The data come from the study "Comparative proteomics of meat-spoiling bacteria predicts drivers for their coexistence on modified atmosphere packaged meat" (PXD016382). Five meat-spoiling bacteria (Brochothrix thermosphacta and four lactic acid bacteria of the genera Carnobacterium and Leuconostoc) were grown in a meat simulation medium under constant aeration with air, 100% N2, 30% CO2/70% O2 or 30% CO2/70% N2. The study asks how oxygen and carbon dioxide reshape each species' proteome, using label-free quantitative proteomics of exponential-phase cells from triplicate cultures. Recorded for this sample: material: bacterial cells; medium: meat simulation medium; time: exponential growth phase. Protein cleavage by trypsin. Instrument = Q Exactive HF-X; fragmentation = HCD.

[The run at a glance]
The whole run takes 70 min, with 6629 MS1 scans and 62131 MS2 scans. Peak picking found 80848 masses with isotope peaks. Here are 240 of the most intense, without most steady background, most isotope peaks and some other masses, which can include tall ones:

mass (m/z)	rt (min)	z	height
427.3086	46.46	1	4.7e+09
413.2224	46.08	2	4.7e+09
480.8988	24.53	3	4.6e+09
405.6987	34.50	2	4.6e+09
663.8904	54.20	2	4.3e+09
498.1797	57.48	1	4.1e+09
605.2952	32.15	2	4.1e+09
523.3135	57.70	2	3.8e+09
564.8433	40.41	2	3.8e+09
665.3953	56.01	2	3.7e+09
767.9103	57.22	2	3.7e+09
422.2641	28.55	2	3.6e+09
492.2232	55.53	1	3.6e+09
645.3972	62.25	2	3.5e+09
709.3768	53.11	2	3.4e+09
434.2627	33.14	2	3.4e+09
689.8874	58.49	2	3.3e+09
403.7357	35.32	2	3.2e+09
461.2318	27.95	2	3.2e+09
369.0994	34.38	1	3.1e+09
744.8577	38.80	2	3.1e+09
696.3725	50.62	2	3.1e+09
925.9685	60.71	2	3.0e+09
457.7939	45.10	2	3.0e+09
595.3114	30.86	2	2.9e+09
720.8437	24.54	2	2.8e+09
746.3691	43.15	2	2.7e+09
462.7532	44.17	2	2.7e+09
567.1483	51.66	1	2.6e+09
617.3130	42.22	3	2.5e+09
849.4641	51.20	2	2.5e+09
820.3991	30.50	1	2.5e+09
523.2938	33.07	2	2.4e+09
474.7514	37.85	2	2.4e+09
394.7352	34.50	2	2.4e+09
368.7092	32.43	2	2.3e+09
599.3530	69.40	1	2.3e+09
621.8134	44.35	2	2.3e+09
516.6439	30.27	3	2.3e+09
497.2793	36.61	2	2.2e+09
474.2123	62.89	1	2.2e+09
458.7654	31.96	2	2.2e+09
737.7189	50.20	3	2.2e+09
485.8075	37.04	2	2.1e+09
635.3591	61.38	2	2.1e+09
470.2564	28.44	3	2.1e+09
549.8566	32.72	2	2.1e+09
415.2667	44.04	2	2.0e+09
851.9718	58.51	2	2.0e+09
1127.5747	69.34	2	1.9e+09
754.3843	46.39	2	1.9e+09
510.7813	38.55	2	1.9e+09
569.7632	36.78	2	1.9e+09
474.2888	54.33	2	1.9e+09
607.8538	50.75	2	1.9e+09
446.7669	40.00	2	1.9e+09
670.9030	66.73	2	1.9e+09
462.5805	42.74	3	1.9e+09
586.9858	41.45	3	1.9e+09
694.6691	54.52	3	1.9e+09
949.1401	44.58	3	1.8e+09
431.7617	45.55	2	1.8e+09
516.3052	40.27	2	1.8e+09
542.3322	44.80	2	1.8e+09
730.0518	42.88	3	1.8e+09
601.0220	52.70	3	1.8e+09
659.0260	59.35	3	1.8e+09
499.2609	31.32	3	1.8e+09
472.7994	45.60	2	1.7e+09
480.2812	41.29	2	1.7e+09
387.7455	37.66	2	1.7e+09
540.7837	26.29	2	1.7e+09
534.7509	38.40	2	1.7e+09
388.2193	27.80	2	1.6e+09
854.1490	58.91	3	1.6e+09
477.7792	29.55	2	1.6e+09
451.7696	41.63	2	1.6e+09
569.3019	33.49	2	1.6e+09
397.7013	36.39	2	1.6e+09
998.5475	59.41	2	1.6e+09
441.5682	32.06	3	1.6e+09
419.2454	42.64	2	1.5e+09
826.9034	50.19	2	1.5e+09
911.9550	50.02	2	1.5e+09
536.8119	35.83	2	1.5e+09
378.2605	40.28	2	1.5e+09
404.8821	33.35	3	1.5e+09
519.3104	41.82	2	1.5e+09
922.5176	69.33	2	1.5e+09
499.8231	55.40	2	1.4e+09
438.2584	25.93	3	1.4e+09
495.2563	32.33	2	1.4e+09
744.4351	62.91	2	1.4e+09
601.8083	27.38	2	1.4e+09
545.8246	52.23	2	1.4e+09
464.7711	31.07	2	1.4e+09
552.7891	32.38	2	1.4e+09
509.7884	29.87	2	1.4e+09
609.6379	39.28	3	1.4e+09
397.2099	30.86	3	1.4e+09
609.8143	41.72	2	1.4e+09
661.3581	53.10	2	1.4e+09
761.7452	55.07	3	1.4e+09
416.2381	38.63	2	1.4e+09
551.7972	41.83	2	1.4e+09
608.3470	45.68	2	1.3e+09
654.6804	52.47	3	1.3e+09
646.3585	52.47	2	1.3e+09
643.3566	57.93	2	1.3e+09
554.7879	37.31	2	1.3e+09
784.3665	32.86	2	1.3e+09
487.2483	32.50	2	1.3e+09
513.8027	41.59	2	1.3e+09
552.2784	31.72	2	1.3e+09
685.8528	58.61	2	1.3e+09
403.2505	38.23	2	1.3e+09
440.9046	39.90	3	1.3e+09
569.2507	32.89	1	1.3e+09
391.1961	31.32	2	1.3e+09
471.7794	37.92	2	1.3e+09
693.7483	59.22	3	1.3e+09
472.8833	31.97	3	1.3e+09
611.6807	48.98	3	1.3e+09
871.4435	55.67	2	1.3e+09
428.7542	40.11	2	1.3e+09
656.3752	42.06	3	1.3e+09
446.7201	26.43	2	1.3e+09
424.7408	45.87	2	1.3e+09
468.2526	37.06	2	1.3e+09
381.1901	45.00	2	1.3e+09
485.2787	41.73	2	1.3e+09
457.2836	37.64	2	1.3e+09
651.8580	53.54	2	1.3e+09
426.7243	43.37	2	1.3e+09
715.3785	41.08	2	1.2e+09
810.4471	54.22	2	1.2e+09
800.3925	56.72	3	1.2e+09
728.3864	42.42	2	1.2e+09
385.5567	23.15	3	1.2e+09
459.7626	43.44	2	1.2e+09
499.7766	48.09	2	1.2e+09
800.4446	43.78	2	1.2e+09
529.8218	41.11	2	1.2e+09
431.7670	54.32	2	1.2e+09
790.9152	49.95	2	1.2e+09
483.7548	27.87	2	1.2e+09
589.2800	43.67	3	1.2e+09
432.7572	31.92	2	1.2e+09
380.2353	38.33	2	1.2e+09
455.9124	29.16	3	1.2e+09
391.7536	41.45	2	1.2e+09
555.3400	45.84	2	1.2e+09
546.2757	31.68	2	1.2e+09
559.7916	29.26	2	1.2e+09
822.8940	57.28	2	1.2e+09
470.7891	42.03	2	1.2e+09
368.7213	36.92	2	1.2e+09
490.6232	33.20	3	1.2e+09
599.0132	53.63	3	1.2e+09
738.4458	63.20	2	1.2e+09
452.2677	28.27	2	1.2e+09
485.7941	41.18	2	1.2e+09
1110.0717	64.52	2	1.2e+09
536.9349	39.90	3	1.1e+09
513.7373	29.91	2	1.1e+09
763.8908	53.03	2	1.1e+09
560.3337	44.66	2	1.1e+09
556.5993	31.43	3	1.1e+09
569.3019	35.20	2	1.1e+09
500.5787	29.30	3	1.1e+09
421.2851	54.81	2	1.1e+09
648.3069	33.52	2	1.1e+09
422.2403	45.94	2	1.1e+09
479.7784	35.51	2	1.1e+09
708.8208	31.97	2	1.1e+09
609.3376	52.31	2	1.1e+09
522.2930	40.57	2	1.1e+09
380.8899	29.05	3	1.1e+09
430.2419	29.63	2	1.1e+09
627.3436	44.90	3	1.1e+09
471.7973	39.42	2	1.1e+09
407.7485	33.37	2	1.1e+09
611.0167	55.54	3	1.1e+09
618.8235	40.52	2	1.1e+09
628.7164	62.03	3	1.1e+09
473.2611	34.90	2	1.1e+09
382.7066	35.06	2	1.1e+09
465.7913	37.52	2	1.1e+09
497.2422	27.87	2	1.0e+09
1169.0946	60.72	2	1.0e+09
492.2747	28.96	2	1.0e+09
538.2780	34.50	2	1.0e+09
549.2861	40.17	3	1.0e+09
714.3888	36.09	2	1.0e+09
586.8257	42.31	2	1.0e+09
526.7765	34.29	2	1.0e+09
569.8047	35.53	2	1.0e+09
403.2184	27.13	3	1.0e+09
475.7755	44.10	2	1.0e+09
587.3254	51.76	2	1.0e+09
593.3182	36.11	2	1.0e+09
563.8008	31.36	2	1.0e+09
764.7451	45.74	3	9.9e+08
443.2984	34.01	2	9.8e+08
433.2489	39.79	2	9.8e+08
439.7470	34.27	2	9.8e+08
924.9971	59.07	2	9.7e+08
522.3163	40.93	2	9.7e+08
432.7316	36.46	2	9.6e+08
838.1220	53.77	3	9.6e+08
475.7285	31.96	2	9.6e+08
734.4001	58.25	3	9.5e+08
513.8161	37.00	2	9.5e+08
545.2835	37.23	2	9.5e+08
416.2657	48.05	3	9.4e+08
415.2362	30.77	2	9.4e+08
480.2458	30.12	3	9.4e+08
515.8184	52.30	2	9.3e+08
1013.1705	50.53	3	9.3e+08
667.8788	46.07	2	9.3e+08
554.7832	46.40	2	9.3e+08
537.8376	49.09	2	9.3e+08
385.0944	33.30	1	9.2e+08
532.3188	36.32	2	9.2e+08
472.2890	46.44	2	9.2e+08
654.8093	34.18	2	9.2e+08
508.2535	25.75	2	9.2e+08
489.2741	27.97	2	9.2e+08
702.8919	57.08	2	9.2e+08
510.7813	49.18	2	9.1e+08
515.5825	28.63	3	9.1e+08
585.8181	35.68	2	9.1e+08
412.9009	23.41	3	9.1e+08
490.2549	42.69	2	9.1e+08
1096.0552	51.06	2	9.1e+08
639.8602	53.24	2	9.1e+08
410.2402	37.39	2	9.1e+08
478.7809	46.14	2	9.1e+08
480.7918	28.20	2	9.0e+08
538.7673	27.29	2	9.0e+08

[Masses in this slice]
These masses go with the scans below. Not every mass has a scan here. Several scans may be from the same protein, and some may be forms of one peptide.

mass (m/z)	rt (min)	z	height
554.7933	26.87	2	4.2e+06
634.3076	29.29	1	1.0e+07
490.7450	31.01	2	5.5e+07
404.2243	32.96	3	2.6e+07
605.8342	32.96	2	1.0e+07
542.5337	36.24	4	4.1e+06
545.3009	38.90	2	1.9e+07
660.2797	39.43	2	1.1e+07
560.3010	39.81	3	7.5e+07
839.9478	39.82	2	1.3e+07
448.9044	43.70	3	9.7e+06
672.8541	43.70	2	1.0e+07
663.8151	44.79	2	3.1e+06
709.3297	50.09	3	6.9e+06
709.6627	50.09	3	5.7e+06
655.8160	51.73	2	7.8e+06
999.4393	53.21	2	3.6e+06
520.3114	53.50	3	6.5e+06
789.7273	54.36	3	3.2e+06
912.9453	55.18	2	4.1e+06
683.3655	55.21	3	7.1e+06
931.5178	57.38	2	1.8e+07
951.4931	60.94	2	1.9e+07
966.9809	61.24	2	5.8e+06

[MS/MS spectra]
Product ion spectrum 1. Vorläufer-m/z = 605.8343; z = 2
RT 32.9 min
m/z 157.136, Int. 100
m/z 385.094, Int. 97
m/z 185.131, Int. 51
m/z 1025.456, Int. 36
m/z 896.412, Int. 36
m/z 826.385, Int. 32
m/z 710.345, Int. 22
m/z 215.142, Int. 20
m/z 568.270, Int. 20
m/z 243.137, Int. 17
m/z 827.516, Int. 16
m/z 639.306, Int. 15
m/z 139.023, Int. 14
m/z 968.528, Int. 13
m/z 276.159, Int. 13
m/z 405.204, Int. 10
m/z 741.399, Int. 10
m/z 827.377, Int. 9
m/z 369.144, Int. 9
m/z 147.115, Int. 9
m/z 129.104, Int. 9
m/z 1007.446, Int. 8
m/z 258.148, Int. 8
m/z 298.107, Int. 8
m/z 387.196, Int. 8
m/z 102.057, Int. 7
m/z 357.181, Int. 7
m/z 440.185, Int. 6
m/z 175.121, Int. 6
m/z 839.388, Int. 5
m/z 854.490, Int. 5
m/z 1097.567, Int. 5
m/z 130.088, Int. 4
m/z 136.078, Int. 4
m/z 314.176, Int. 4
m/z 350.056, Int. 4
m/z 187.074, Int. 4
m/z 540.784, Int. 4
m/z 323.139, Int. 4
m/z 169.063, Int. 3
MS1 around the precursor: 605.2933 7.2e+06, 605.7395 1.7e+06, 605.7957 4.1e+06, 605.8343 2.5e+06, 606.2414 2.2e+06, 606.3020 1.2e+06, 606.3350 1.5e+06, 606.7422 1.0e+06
Assignment: IENINTHLEK - 0.99
Source protein: YkyA family protein (RAK27_01045, A0AAW9JNS2)
Matched peaks: 215.142 [a2]; 243.137 [b2]; 968.528 [y8]; 276.159 [y2]; 741.399 [y6]; 147.115 [y1]; 129.104 [y1-18]; 258.148 [y2-18]; 102.057 [imm E]; 357.181 [b3]; 854.490 [y7]; 1097.567 [y9]; 130.088 [y1-17]; 540.784 [y9-17^2+]
Probable co-eluting peptide: ALEGEAAYEEK, charge 2, m/z 605.29; its peaks: 185.131 [b2]; 314.176 [b3]; 405.204 [y3]; 568.270 [y4]; 639.306 [y5]; 710.345 [y6]; 839.388 [y7]; 896.412 [y8]; 1025.456 [y9]

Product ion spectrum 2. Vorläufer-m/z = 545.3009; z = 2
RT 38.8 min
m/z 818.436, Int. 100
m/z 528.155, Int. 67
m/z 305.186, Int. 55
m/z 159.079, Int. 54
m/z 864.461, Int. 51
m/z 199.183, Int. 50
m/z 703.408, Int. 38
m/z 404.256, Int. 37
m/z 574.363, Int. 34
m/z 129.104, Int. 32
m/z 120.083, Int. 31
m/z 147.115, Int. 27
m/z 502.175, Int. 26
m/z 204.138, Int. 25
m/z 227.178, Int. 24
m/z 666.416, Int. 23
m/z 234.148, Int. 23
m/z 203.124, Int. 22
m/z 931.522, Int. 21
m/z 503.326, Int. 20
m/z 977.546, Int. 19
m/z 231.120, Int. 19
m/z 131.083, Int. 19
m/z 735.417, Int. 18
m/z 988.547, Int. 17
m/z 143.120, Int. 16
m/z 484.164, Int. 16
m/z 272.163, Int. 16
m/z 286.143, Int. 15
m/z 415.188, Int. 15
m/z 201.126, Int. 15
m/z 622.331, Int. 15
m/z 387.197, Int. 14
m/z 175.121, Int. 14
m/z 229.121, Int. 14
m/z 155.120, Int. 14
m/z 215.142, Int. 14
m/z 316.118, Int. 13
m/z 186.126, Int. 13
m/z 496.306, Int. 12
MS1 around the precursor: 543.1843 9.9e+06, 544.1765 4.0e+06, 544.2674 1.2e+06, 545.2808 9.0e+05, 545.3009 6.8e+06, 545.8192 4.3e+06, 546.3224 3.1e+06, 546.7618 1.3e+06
Assignment: TGLDEAVVTGK - 0.99
Source protein: Acetyl-coenzyme A carboxylase carboxyl transferase subunit beta (accD, A0AAW9K127)
Matched peaks: 818.436 [y8]; 305.186 [y3]; 159.079 [b2]; 703.408 [y7]; 404.256 [y4]; 574.363 [y6]; 129.104 [y1-18]; 147.115 [y1]; 204.138 [y2]; 931.522 [y9]; 503.326 [y5]; 131.083 [a2]; 988.547 [y10]; 272.163 [b3]; 286.143 [internal GLD]; 415.188 [internal GLDE]; 201.126 [internal VT]; 387.197 [b4]; 229.121 [internal LD]; 316.118 [internal DEA]; 186.126 [y2-18]
Probable co-eluting peptide: ILEISEMKK, charge 2, m/z 545.82; its peaks: 227.178 [b2]; 622.331 [y5]; 735.417 [y6]; 864.461 [y7]; 977.546 [y8]

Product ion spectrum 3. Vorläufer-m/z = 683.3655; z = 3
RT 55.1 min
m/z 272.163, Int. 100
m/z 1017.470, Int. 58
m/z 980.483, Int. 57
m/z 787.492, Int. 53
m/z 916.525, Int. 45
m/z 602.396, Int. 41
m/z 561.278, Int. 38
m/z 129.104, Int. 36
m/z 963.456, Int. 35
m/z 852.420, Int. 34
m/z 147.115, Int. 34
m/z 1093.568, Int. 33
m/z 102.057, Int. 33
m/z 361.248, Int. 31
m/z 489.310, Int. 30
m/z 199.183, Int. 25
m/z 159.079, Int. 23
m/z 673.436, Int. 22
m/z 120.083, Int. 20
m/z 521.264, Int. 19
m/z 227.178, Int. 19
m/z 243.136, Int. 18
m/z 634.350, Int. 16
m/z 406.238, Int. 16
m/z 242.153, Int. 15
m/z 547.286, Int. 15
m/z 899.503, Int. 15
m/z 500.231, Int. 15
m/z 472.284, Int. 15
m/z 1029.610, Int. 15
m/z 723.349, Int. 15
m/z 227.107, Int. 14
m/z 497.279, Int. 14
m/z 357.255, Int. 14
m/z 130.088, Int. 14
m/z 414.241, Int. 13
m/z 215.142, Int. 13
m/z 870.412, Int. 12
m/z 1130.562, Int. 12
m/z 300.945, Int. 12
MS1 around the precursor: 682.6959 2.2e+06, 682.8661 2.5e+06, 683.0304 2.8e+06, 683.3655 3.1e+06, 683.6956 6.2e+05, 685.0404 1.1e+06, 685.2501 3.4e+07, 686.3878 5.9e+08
Assignment: KAVDM(+15.99)PETELENAIQTLK via the M+2 peak - 0.99
Source protein: YkyA family protein (RAK27_01045, A0AAW9JNS2)
Matched peaks: 1017.470 [b9]; 916.525 [y8]; 602.396 [y5]; 561.278 [b5]; 129.104 [y1-18]; 147.115 [y1]; 102.057 [imm E]; 361.248 [y3]; 489.310 [y4]; 673.436 [y6]; 899.503 [y8-17]; 500.231 [b9-18^2+]; 472.284 [y4-17]; 1029.610 [y9]; 497.279 [b5-64]; 130.088 [y1-17]; 414.241 [b4]; 870.412 [b8-18]; 1130.562 [b10]

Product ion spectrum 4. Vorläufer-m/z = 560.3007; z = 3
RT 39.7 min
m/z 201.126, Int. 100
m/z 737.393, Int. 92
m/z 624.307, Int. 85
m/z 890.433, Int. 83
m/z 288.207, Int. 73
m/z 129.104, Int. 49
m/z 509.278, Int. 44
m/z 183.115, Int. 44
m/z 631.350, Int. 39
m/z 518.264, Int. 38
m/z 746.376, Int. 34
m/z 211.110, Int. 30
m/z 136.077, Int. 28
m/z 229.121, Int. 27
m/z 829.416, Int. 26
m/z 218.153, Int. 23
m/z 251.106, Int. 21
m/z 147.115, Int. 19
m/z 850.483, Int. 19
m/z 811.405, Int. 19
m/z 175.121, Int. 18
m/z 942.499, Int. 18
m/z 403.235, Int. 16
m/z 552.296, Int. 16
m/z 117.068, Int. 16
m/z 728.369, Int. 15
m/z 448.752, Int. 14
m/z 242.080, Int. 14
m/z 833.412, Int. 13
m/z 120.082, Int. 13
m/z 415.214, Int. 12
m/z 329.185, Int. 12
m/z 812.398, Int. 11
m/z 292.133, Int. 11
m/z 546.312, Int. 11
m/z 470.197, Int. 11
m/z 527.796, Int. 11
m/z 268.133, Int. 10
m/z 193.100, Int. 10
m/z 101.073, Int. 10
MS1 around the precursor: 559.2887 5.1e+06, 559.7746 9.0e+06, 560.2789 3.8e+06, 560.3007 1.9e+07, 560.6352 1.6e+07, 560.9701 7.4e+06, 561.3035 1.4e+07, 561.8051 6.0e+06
Assignment: LKENQDTLLDYQAK - 0.99
Source protein: YkyA family protein (RAK27_01045, A0AAW9JNS2)
Matched peaks: 201.126 [y2-17]; 737.393 [y6]; 624.307 [y5]; 129.104 [y1-18]; 509.278 [y4]; 136.077 [imm Y]; 829.416 [b7]; 218.153 [y2]; 147.115 [y1]; 850.483 [y7]; 811.405 [b7-18]; 942.499 [b8]; 728.369 [b6]; 415.214 [b7^2+]; 329.185 [y3-17]; 292.133 [internal YQ]; 101.073 [imm Q]
Probable co-eluting peptide: EVGSDLDDIR, charge 2, m/z 559.78; its peaks: 175.121 [y1]; 229.121 [b2]; 288.207 [y2]; 403.235 [y3]; 518.264 [y4]; 631.350 [y5]; 746.376 [y6]; 833.412 [y7]; 890.433 [y8]

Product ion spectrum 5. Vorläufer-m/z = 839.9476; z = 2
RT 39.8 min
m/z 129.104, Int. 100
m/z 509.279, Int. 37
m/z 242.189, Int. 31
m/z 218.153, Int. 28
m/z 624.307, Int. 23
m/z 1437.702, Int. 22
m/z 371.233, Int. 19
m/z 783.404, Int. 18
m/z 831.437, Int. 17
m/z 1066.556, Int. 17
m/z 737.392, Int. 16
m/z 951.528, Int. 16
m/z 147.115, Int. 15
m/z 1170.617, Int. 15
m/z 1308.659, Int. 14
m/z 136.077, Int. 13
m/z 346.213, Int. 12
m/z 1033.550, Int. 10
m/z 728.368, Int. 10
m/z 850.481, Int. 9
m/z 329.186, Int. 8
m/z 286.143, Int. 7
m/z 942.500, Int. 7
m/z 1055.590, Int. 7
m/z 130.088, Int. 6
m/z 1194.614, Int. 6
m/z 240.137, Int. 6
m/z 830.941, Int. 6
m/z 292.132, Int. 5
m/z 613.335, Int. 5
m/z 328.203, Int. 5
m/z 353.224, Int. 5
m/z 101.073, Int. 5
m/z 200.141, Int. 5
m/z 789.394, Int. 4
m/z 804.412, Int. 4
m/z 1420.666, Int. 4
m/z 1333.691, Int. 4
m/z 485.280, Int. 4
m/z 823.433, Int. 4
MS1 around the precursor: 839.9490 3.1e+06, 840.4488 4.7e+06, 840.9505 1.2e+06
Same neutral mass as scan 4, at another charge and at about the same time. The peaks in common include that scan's b6, b8, y1, y2, y4, y5, y6 and y7.
Assignment: LKENQDTLLDYQAK - 0.99
Source protein: YkyA family protein (RAK27_01045, A0AAW9JNS2)
Matched peaks: 129.104 [y1-18]; 509.279 [y4]; 242.189 [b2]; 218.153 [y2]; 624.307 [y5]; 1437.702 [y12]; 371.233 [b3]; 783.404 [y13^2+]; 831.437 [prec-17^2+]; 1066.556 [y9]; 737.392 [y6]; 951.528 [y8]; 147.115 [y1]; 1170.617 [b10]; 1308.659 [y11]; 136.077 [imm Y]; 346.213 [y3]; 728.368 [b6]; 850.481 [y7]; 329.186 [y3-17]; 942.500 [b8]; 1055.590 [b9]; 130.088 [y1-17]; 1194.614 [y10]; 830.941 [prec-18^2+]; 292.132 [internal YQ]; 613.335 [b5]; 328.203 [y3-18]; 353.224 [b3-18]; 101.073 [imm Q]; 200.141 [y2-18]; 1420.666 [y12-17]; 1333.691 [b11]; 485.280 [b4]

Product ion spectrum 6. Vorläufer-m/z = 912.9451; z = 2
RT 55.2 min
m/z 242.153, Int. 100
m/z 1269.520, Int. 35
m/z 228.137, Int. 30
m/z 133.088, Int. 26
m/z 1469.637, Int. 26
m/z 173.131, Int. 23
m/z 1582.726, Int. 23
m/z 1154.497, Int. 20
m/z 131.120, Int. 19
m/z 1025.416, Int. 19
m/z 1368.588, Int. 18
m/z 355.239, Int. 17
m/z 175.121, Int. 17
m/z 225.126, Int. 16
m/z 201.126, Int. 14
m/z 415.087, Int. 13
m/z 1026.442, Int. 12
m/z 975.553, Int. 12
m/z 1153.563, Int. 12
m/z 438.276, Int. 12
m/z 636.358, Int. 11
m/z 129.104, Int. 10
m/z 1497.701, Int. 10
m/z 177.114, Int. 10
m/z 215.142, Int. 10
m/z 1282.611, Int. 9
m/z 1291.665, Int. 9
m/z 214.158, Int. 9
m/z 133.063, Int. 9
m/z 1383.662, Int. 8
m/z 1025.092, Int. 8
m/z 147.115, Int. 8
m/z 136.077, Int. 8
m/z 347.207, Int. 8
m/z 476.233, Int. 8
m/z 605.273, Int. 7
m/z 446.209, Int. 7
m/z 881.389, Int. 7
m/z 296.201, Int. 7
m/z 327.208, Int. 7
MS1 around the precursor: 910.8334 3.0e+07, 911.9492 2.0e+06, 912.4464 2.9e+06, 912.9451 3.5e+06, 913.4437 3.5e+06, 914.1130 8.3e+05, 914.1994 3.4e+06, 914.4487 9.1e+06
Assignment: IQLTVDEGSFEEWDR via the M+1 peak - 0.99
Source protein: Acetyl-coenzyme A carboxylase carboxyl transferase subunit beta (accD, A0AAW9K127)
Matched peaks: 242.153 [b2]; 1269.520 [y10]; 1469.637 [y12]; 173.131 [internal TV-28]; 1582.726 [y13]; 1154.497 [y9]; 1368.588 [y11]; 355.239 [b3]; 175.121 [y1]; 225.126 [b2-17]; 201.126 [internal TV]; 438.276 [b4-18]; 215.142 [internal LT]; 214.158 [a2]; 476.233 [y3]; 605.273 [y4]; 881.389 [y6]

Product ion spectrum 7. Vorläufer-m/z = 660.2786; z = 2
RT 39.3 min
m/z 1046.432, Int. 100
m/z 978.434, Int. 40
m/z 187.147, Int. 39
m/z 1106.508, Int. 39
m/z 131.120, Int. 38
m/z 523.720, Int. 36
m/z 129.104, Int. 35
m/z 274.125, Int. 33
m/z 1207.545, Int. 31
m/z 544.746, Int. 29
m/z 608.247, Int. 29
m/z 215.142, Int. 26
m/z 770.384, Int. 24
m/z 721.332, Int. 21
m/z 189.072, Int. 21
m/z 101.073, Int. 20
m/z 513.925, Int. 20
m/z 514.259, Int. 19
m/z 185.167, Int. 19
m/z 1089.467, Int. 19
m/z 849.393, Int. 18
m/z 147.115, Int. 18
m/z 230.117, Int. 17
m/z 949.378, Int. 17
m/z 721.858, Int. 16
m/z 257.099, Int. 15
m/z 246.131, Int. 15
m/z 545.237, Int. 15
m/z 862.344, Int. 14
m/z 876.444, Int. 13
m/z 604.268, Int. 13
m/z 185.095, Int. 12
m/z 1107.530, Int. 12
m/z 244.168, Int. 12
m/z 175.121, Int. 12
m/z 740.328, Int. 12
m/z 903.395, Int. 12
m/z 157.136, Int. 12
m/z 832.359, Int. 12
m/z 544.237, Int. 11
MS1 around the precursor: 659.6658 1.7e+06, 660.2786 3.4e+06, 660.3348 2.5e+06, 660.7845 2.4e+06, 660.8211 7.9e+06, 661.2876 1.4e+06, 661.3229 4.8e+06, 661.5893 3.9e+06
Assignment: IC(+57.02)PSC(+57.02)GYC(+57.02)FR - 0.90
Source protein: Acetyl-coenzyme A carboxylase carboxyl transferase subunit beta (accD, A0AAW9K127)
Matched peaks: 1046.432 [y8]; 523.720 [y8^2+]; 274.125 [b2]; 949.378 [y7]; 246.131 [a2]; 862.344 [y6]; 175.121 [y1]

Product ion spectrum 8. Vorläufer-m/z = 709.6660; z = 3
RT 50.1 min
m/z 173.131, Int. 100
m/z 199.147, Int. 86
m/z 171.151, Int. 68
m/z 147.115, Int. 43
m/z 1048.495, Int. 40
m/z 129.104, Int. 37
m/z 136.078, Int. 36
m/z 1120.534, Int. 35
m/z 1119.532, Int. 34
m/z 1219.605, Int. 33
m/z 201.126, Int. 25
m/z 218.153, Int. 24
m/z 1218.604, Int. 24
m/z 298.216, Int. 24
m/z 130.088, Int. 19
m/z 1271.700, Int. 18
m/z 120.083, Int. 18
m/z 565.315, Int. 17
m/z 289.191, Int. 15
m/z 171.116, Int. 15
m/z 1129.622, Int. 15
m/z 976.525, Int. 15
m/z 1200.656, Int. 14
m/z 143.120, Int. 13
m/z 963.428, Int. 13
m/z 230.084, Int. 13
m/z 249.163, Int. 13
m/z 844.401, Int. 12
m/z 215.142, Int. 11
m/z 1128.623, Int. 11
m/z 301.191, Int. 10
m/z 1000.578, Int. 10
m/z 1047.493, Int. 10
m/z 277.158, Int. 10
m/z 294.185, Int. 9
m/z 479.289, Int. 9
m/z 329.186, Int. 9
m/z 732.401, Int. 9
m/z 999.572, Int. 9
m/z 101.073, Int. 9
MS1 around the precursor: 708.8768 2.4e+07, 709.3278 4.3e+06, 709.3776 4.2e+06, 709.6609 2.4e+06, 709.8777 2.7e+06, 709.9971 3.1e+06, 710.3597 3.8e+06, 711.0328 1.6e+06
Assignment: no peptide assigned

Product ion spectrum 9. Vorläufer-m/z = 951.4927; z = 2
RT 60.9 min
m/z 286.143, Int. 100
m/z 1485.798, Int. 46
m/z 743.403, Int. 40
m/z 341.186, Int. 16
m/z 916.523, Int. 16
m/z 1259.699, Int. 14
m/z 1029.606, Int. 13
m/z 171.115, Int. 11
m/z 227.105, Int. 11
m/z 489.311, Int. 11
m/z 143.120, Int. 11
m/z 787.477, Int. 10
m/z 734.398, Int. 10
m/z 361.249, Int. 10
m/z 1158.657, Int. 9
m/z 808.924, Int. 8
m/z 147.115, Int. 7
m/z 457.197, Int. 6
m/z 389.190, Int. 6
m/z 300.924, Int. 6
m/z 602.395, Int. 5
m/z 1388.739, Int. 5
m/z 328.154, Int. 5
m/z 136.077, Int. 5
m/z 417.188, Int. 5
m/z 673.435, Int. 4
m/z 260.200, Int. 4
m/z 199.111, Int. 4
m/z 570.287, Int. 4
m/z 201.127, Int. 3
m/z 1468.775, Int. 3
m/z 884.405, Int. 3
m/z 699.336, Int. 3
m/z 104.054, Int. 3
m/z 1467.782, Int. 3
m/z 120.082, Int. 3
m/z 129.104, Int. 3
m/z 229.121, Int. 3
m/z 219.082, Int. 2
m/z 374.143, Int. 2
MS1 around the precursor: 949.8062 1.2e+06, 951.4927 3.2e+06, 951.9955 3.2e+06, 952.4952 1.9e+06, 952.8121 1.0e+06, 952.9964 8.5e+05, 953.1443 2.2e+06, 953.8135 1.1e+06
Assignment: AVDMPETELENAIQTLK - 0.99
Source protein: YkyA family protein (RAK27_01045, A0AAW9JNS2)
Matched peaks: 286.143 [b3]; 1485.798 [y13]; 743.403 [y13^2+]; 916.523 [y8]; 1259.699 [y11]; 1029.606 [y9]; 171.115 [b2]; 227.105 [internal PE]; 489.311 [y4]; 143.120 [a2]; 787.477 [y7]; 734.398 [y13-18^2+]; 361.249 [y3]; 1158.657 [y10]; 808.924 [y14^2+]; 147.115 [y1]; 457.197 [internal PETE]; 389.190 [a4]; 602.395 [y5]; 1388.739 [y12]; 328.154 [internal PET]; 417.188 [b4]; 673.435 [y6]; 260.200 [y2]; 199.111 [internal PE-28]; 570.287 [internal PETEL]; 1468.775 [y13-17]; 104.054 [imm M]; 1467.782 [y13-18]; 129.104 [y1-18]

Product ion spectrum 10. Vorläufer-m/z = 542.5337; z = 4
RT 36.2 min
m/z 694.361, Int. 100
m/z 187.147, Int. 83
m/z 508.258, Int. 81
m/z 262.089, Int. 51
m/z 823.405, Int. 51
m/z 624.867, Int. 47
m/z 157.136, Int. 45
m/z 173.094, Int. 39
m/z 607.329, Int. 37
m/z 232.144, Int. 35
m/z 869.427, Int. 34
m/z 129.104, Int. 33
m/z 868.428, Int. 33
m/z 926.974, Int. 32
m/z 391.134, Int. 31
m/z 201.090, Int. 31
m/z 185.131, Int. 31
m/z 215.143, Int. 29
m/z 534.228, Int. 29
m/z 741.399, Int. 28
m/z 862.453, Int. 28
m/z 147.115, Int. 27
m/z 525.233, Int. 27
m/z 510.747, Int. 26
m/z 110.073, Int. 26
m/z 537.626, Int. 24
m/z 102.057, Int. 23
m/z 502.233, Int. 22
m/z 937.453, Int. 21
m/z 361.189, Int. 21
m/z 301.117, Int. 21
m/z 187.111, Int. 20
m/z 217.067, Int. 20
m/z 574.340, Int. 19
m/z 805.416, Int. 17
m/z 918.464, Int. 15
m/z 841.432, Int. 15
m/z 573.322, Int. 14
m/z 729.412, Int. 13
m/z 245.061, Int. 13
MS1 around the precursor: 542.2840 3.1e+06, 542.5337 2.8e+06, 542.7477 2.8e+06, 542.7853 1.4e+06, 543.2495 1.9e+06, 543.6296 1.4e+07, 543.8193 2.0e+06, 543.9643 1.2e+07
Assignment: IAEENNERIENINTHLEK via the M+1 peak - 0.90
Source protein: YkyA family protein (RAK27_01045, A0AAW9JNS2)
Matched peaks: 157.136 [a2]; 129.104 [y1-18]; 926.974 [y15^2+]; 185.131 [b2]; 741.399 [y6]; 862.453 [y14^2+]; 147.115 [y1]; 110.073 [imm H]; 102.057 [imm E]; 918.464 [y15-17^2+]

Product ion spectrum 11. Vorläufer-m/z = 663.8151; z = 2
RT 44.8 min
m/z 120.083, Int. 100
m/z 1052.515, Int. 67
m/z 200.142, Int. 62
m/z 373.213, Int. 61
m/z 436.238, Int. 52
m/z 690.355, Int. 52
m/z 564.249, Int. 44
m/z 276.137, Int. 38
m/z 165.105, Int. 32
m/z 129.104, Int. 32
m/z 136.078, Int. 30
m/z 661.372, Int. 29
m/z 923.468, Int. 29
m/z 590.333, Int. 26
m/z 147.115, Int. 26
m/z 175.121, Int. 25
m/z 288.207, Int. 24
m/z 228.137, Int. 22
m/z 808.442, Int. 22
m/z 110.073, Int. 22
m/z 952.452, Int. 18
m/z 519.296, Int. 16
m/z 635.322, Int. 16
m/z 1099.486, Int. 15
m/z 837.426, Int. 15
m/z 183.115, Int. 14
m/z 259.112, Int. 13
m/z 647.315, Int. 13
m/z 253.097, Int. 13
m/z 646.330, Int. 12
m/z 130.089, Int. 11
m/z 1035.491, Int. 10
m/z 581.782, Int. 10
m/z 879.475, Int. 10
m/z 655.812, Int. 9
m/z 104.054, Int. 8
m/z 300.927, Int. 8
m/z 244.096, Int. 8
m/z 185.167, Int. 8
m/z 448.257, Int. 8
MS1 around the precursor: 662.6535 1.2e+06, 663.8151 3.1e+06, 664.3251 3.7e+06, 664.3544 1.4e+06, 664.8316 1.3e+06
Assignment: NLM(+15.99)DFPGYPEK - 0.99
Source protein: Acetyl-coenzyme A carboxylase carboxyl transferase subunit beta (accD, A0AAW9K127)
Matched peaks: 120.083 [imm F]; 200.142 [a2]; 373.213 [y3]; 690.355 [y6]; 129.104 [y1-18]; 136.078 [imm Y]; 147.115 [y1]; 228.137 [b2]; 952.452 [y8]; 1099.486 [y9]; 837.426 [y7]; 130.089 [y1-17]; 1035.491 [y9-64]; 104.054 [imm M]
Probable co-eluting peptide: FQEDFAAAATTR, charge 2, m/z 664.33; its peaks: 175.121 [y1]; 276.137 [b2]; 448.257 [y4]; 519.296 [y5]; 590.333 [y6]; 661.372 [y7]; 808.442 [y8]; 923.468 [y9]; 1052.515 [y10]

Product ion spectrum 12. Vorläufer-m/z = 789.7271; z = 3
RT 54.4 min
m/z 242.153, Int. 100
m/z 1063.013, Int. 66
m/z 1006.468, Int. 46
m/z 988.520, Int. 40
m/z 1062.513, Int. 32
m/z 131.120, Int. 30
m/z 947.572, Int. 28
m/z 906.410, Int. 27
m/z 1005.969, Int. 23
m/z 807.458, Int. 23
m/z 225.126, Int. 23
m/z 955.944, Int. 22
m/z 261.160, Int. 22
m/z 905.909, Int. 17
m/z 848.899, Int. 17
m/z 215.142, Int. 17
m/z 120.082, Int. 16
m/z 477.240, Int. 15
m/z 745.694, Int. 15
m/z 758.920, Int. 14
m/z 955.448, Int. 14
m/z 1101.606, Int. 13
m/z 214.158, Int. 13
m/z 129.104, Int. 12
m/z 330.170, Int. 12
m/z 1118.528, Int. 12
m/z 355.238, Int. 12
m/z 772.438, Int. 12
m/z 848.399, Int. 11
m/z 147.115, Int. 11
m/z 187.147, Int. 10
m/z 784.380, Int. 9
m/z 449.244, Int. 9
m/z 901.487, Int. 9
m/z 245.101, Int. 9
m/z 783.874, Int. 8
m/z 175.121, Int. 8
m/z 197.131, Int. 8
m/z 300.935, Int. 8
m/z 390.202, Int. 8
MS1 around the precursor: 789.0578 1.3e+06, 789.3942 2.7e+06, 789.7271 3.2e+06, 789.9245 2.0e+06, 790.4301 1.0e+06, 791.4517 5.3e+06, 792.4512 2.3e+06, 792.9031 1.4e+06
Assignment: IQLTVDEGSFEEWDRGIENK via the M+2 peak - 0.90
Source protein: Acetyl-coenzyme A carboxylase carboxyl transferase subunit beta (accD, A0AAW9K127)
Matched peaks: 242.153 [b2]; 1063.013 [y18^2+ 13C]; 1006.468 [y17^2+ 13C]; 1062.513 [y18^2+]; 906.410 [y15^2+ 13C]; 1005.969 [y17^2+]; 225.126 [b2-17]; 955.944 [y16^2+ 13C]; 261.160 [y2]; 905.909 [y15^2+]; 848.899 [y14^2+ 13C]; 120.082 [imm F]; 955.448 [y16^2+]; 214.158 [a2]; 129.104 [y1-18]; 355.238 [b3]; 848.399 [y14^2+]; 147.115 [y1]; 784.380 [y13^2+ 13C]; 783.874 [y13^2+]; 390.202 [y3]

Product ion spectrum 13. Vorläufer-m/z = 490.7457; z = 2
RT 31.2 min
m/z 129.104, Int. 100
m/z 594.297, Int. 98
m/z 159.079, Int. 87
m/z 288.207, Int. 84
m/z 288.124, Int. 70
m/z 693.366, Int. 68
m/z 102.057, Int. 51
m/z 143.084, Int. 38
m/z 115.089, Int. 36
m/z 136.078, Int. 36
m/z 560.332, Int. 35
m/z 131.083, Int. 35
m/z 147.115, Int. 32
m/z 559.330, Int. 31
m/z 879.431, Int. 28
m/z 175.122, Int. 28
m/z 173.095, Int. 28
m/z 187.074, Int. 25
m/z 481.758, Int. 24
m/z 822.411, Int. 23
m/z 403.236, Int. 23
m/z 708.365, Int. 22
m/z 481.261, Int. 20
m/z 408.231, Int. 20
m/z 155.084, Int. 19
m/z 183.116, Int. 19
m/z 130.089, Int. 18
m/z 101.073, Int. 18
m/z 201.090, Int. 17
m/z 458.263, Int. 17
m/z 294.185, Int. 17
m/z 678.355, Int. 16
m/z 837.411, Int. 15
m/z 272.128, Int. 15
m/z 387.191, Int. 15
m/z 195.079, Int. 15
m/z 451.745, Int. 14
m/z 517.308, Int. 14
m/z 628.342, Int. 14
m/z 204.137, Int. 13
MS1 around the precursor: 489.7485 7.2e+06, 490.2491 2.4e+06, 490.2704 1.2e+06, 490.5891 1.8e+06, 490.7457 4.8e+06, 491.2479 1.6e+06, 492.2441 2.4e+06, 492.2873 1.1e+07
Assignment: TGEVGENFK - 0.99
Source protein: YkyA family protein (RAK27_01045, A0AAW9JNS2)
Matched peaks: 129.104 [y1-18]; 594.297 [y5]; 159.079 [b2]; 288.124 [b3]; 693.366 [y6]; 102.057 [imm E]; 131.083 [a2]; 147.115 [y1]; 879.431 [y8]; 822.411 [y7]; 408.231 [y3]; 130.089 [y1-17]; 294.185 [y2]; 387.191 [b4]

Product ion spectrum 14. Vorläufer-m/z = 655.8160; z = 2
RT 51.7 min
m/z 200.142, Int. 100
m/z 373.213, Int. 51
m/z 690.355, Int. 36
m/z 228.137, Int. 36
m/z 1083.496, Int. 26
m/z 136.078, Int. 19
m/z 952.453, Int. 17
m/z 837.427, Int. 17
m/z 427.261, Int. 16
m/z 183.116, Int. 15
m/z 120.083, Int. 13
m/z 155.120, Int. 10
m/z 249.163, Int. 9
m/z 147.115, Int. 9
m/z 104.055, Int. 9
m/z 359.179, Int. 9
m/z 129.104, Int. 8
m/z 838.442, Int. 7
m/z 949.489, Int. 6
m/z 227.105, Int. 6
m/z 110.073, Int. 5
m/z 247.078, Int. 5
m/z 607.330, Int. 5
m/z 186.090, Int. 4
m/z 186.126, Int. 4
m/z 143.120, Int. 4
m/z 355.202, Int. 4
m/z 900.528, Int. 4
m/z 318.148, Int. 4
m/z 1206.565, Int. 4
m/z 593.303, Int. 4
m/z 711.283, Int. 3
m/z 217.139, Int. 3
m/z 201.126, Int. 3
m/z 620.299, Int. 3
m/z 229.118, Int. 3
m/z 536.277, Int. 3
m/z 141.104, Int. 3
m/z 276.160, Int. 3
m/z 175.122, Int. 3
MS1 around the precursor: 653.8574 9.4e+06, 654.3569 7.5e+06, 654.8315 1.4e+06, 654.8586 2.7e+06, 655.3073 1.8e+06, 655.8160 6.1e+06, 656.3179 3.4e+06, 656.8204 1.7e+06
Relative to scan 11, this peptide measures about 16.00 Da lighter. Recurring here: that scan's b2, y1, y3, y6, y7 and y8. Moved by the same mass: that scan's y9 to 1083.496.
Assignment: NLMDFPGYPEK - 0.99
Source protein: Acetyl-coenzyme A carboxylase carboxyl transferase subunit beta (accD, A0AAW9K127)
Matched peaks: 200.142 [a2]; 373.213 [y3]; 690.355 [y6]; 228.137 [b2]; 1083.496 [y9]; 136.078 [imm Y]; 952.453 [y8]; 837.427 [y7]; 120.083 [imm F]; 147.115 [y1]; 104.055 [imm M]; 359.179 [b3]; 129.104 [y1-18]; 227.105 [internal PE]; 247.078 [internal MD]; 355.202 [y3-18]; 318.148 [internal PGY]; 593.303 [y5]; 536.277 [y4]; 276.160 [y2]

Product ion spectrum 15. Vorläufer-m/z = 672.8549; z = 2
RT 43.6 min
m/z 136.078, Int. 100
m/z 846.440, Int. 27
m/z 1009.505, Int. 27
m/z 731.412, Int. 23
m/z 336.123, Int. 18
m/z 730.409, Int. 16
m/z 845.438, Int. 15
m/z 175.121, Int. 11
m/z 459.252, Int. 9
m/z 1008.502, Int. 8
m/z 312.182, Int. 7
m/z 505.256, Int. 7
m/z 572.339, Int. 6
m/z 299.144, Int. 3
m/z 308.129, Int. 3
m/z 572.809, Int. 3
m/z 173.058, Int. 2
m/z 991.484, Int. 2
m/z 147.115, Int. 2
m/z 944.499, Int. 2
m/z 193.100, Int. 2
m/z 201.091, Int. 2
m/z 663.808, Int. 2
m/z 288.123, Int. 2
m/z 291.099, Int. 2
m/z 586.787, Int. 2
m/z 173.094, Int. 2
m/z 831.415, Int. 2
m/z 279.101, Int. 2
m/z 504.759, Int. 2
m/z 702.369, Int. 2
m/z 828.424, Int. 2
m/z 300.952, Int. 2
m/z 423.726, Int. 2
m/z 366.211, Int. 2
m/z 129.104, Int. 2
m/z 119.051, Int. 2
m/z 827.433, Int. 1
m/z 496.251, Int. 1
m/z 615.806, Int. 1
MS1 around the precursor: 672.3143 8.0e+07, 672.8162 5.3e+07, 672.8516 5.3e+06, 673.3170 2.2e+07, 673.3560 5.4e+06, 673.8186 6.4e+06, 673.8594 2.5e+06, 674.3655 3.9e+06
Assignment: AESLLEHGFVDK - 0.90
Source protein: Acetyl-coenzyme A carboxylase carboxyl transferase subunit beta (accD, A0AAW9K127)
Matched peaks: 572.809 [y10^2+]; 147.115 [y1]; 944.499 [y8]; 201.091 [b2]; 288.123 [b3]; 173.094 [a2]; 831.415 [y7]; 702.369 [y6]; 129.104 [y1-18]
Probable co-eluting peptide: DGYYDGTIFHR, charge 2, m/z 672.31; its peaks: 173.058 [b2]; 175.121 [y1]; 312.182 [y2]; 336.123 [b3]; 459.252 [y3]; 572.339 [y4]; 730.409 [y6]; 845.438 [y7]; 1008.502 [y8]

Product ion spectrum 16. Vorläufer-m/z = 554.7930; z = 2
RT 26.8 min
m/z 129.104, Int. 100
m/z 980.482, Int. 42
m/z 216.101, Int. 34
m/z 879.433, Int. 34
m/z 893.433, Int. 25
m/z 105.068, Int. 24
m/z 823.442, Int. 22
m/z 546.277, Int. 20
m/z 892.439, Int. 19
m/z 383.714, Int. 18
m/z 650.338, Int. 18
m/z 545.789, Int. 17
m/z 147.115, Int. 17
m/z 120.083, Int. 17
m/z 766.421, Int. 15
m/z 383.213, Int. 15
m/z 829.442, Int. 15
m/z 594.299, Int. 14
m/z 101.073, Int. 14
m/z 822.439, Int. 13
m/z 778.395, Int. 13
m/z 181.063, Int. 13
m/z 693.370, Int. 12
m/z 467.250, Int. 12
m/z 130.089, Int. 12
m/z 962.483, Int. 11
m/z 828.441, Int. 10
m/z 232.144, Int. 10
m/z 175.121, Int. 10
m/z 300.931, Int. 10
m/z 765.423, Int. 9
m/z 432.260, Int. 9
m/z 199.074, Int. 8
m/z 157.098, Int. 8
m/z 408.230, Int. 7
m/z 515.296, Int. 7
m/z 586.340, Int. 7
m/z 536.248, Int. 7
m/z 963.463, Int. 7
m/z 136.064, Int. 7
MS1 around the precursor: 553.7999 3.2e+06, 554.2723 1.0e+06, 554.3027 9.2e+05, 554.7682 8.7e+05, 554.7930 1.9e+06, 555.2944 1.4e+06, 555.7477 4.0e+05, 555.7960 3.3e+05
Relative to scan 13, the neutral mass is about 128.09 Da heavier. Shared peaks include that scan's y1, y3, y5, y6 and y8.
Assignment: KTGEVGENFK - 0.99
Source protein: YkyA family protein (RAK27_01045, A0AAW9JNS2)
Matched peaks: 129.104 [y1-18]; 980.482 [y9]; 879.433 [y8]; 546.277 [prec-17^2+]; 545.789 [prec-18^2+]; 147.115 [y1]; 120.083 [imm F]; 594.299 [y5]; 693.370 [y6]; 130.089 [y1-17]; 408.230 [y3]; 963.463 [y9-17]
Probable co-eluting peptide: SQNGAAM(+15.99)SIGR, charge 2, m/z 554.27; its peaks: 175.121 [y1]; 216.101 [b2]; 232.144 [y2]; 432.260 [y4]; 650.338 [y6]; 778.395 [y8]; 892.439 [y9]

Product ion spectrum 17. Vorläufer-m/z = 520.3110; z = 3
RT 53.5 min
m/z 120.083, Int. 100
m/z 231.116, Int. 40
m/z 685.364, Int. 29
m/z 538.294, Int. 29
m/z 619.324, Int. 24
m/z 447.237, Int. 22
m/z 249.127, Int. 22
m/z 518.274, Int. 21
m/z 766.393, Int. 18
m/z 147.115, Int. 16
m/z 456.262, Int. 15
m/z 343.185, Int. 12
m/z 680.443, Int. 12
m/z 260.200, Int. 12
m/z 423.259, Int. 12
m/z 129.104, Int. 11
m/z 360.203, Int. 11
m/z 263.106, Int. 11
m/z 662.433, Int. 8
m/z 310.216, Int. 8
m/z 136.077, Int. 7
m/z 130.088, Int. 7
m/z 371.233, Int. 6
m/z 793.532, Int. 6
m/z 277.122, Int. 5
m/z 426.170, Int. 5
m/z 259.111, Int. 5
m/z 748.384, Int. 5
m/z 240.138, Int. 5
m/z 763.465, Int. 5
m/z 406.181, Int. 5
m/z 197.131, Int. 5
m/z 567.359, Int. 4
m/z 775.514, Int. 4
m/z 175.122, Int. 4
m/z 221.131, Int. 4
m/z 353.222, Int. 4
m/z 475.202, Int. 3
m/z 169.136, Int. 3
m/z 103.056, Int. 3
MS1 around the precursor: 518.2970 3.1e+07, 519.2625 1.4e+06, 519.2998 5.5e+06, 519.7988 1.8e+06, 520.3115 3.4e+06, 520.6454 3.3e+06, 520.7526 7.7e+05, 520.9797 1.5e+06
Assignment: EKLPVLIFTASGGAR - 0.99
Source protein: Acetyl-coenzyme A carboxylase carboxyl transferase subunit beta (accD, A0AAW9K127)
Matched peaks: 120.083 [imm F]; 231.116 [internal FT-18]; 619.324 [y7]; 447.237 [y5]; 249.127 [internal FT]; 518.274 [y6]; 766.393 [y8]; 680.443 [b6]; 360.203 [y4]; 662.433 [b6-18]; 310.216 [internal LPV]; 371.233 [b3]; 793.532 [b7]; 748.384 [y8-18]; 240.138 [b2-18]; 197.131 [internal PV]; 567.359 [b5]; 775.514 [b7-18]; 175.122 [y1]; 221.131 [internal FT-28]; 353.222 [b3-18]; 169.136 [internal PV-28]

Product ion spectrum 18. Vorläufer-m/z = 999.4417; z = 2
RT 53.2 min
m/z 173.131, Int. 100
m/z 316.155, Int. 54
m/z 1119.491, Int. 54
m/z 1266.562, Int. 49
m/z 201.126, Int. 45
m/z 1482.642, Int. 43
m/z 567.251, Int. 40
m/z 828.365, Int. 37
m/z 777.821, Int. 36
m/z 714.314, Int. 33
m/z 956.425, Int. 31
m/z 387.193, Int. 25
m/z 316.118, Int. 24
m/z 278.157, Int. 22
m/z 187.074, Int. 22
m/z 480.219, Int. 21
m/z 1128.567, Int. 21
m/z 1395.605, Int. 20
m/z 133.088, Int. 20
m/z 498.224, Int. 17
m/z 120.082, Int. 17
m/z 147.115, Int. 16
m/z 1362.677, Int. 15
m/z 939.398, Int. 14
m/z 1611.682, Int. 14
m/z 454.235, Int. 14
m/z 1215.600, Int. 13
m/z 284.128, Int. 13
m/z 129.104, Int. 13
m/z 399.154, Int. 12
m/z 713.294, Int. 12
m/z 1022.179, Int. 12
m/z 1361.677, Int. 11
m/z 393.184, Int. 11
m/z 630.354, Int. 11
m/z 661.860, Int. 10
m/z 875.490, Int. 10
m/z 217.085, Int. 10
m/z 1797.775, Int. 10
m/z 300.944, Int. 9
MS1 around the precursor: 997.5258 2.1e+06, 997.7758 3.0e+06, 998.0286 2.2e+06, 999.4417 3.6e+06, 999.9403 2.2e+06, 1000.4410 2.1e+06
Assignment: TVDAESEFYQNFSSDMK - 0.99
Source protein: YkyA family protein (RAK27_01045, A0AAW9JNS2)
Matched peaks: 173.131 [a2]; 316.155 [b3]; 1119.491 [y9]; 1266.562 [y10]; 201.126 [b2]; 1482.642 [y12]; 567.251 [y5]; 828.365 [y7]; 956.425 [y8]; 387.193 [b4]; 316.118 [internal DAE]; 278.157 [y2]; 187.074 [internal DA]; 480.219 [y4]; 1395.605 [y11]; 498.224 [b5-18]; 120.082 [imm F]; 147.115 [y1]; 939.398 [y8-17]; 1611.682 [y13]; 129.104 [y1-18]; 393.184 [y3]; 217.085 [internal ES]

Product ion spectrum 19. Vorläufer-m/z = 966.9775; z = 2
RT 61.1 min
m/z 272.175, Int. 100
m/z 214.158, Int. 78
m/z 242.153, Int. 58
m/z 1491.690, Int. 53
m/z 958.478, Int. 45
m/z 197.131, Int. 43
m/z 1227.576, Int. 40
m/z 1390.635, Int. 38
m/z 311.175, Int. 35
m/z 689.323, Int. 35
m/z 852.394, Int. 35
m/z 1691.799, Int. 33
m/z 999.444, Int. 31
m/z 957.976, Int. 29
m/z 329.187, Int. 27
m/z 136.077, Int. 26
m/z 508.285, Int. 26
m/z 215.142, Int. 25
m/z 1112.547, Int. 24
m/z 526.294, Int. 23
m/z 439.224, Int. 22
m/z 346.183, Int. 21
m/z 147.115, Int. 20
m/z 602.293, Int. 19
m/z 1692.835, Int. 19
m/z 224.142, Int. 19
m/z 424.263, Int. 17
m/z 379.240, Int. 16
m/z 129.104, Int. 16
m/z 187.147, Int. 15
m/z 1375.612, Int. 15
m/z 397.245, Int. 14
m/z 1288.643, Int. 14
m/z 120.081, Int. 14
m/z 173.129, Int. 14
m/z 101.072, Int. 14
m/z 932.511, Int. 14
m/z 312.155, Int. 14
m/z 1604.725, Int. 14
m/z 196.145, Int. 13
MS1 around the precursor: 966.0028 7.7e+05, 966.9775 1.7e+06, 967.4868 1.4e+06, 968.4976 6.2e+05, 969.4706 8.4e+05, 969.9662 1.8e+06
Assignment: QLSITYDLFYSYYEK - 0.99
Source protein: YkyA family protein (RAK27_01045, A0AAW9JNS2)
Matched peaks: 214.158 [a2]; 242.153 [b2]; 1491.690 [y11]; 958.478 [prec-17^2+]; 197.131 [internal IT-18]; 1227.576 [y9]; 1390.635 [y10]; 311.175 [b3-18]; 689.323 [y5]; 852.394 [y6]; 1691.799 [y13]; 999.444 [y7]; 957.976 [prec-18^2+]; 329.187 [b3]; 136.077 [imm Y]; 215.142 [internal IT]; 1112.547 [y8]; 526.294 [b5-17]; 439.224 [y3]; 147.115 [y1]; 602.293 [y4]; 224.142 [b2-18]; 424.263 [b4-18]; 129.104 [y1-18]; 187.147 [internal IT-28]; 120.081 [imm F]; 101.072 [a1]; 312.155 [b3-17]

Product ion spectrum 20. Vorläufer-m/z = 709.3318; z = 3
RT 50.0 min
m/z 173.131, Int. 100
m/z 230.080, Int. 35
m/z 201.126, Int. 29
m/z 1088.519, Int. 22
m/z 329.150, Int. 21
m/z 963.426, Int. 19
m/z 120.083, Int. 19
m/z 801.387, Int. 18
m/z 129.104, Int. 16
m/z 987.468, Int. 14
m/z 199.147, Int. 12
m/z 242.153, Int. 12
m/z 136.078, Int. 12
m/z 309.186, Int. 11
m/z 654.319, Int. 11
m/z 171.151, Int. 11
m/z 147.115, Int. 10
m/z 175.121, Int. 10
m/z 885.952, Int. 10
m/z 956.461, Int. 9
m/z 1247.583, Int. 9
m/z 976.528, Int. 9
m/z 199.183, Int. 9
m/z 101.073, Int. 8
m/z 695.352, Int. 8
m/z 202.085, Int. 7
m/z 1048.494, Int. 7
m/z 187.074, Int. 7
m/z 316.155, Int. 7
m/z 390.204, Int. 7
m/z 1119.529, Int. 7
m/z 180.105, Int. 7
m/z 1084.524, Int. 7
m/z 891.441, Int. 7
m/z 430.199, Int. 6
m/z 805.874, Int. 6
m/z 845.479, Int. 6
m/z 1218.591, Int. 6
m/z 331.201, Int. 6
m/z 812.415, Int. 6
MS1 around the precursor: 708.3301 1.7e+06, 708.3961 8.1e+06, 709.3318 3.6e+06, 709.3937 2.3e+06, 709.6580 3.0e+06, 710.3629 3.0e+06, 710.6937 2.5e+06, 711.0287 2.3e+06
Relative to scan 18, the neutral mass is about 128.10 Da heavier. The peaks in common include scan 18's b2, b3 and y1. Shifted by that mass: scan 18's y5 to 695.352 (y6 here), y7 to 956.461 (y8 here), y8 to 1084.524 (y9 here), y9 to 1247.583 (y10 here).
Assignment: TVDAESEFYQNFSSDMKK - 0.90
Source protein: YkyA family protein (RAK27_01045, A0AAW9JNS2)
Matched peaks: 173.131 [a2]; 201.126 [b2]; 963.426 [y16^2+]; 120.083 [imm F]; 129.104 [y1-18]; 136.078 [imm Y]; 147.115 [y1]; 956.461 [y8]; 1247.583 [y10]; 101.073 [imm Q]; 695.352 [y6]; 187.074 [internal DA]; 316.155 [b3]; 1084.524 [y9]; 805.874 [y13^2+]

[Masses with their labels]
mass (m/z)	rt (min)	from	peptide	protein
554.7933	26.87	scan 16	KTGEVGENFK	YkyA family protein (A0AAW9JNS2)
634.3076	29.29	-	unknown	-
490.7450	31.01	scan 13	TGEVGENFK	YkyA family protein (A0AAW9JNS2)
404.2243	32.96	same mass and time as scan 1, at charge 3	IENINTHLEK	YkyA family protein (A0AAW9JNS2)
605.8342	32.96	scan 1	IENINTHLEK	YkyA family protein (A0AAW9JNS2)
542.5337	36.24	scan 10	IAEENNERIENINTHLEK via the M+1 peak	YkyA family protein (A0AAW9JNS2)
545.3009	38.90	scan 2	TGLDEAVVTGK	accD
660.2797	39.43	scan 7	IC(+57.02)PSC(+57.02)GYC(+57.02)FR	accD
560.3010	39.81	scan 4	LKENQDTLLDYQAK	YkyA family protein (A0AAW9JNS2)
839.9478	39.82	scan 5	LKENQDTLLDYQAK	YkyA family protein (A0AAW9JNS2)
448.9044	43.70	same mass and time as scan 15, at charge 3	AESLLEHGFVDK	accD
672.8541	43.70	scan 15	AESLLEHGFVDK	accD
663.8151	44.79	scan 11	NLM(+15.99)DFPGYPEK	accD
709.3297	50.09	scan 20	TVDAESEFYQNFSSDMKK	YkyA family protein (A0AAW9JNS2)
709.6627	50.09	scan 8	unknown	-
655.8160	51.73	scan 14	NLMDFPGYPEK	accD
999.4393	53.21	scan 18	TVDAESEFYQNFSSDMK	YkyA family protein (A0AAW9JNS2)
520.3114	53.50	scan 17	EKLPVLIFTASGGAR	accD
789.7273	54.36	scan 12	IQLTVDEGSFEEWDRGIENK via the M+2 peak	accD
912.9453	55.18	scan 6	IQLTVDEGSFEEWDR via the M+1 peak	accD
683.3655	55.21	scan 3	KAVDM(+15.99)PETELENAIQTLK via the M+2 peak	YkyA family protein (A0AAW9JNS2)
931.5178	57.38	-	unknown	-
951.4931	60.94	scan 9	AVDMPETELENAIQTLK	YkyA family protein (A0AAW9JNS2)
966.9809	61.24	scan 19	QLSITYDLFYSYYEK	YkyA family protein (A0AAW9JNS2)

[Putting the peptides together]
- Scans 1, 3, 4, 5, 9, 10, 13, 16, 18, 19 and 20: 10 peptides of YkyA family protein (RAK27_01045, A0AAW9JNS2). These scans cover residues 40-57, 85-94 and 110-174 of its 224 residues.
- Scans 2, 6, 7, 11, 12, 14, 15 and 17: 7 peptides of Acetyl-coenzyme A carboxylase carboxyl transferase subunit beta (accD, A0AAW9K127). These scans cover residues 54-63, 70-100, 108-118, 158-172 and 254-265 of its 283 residues.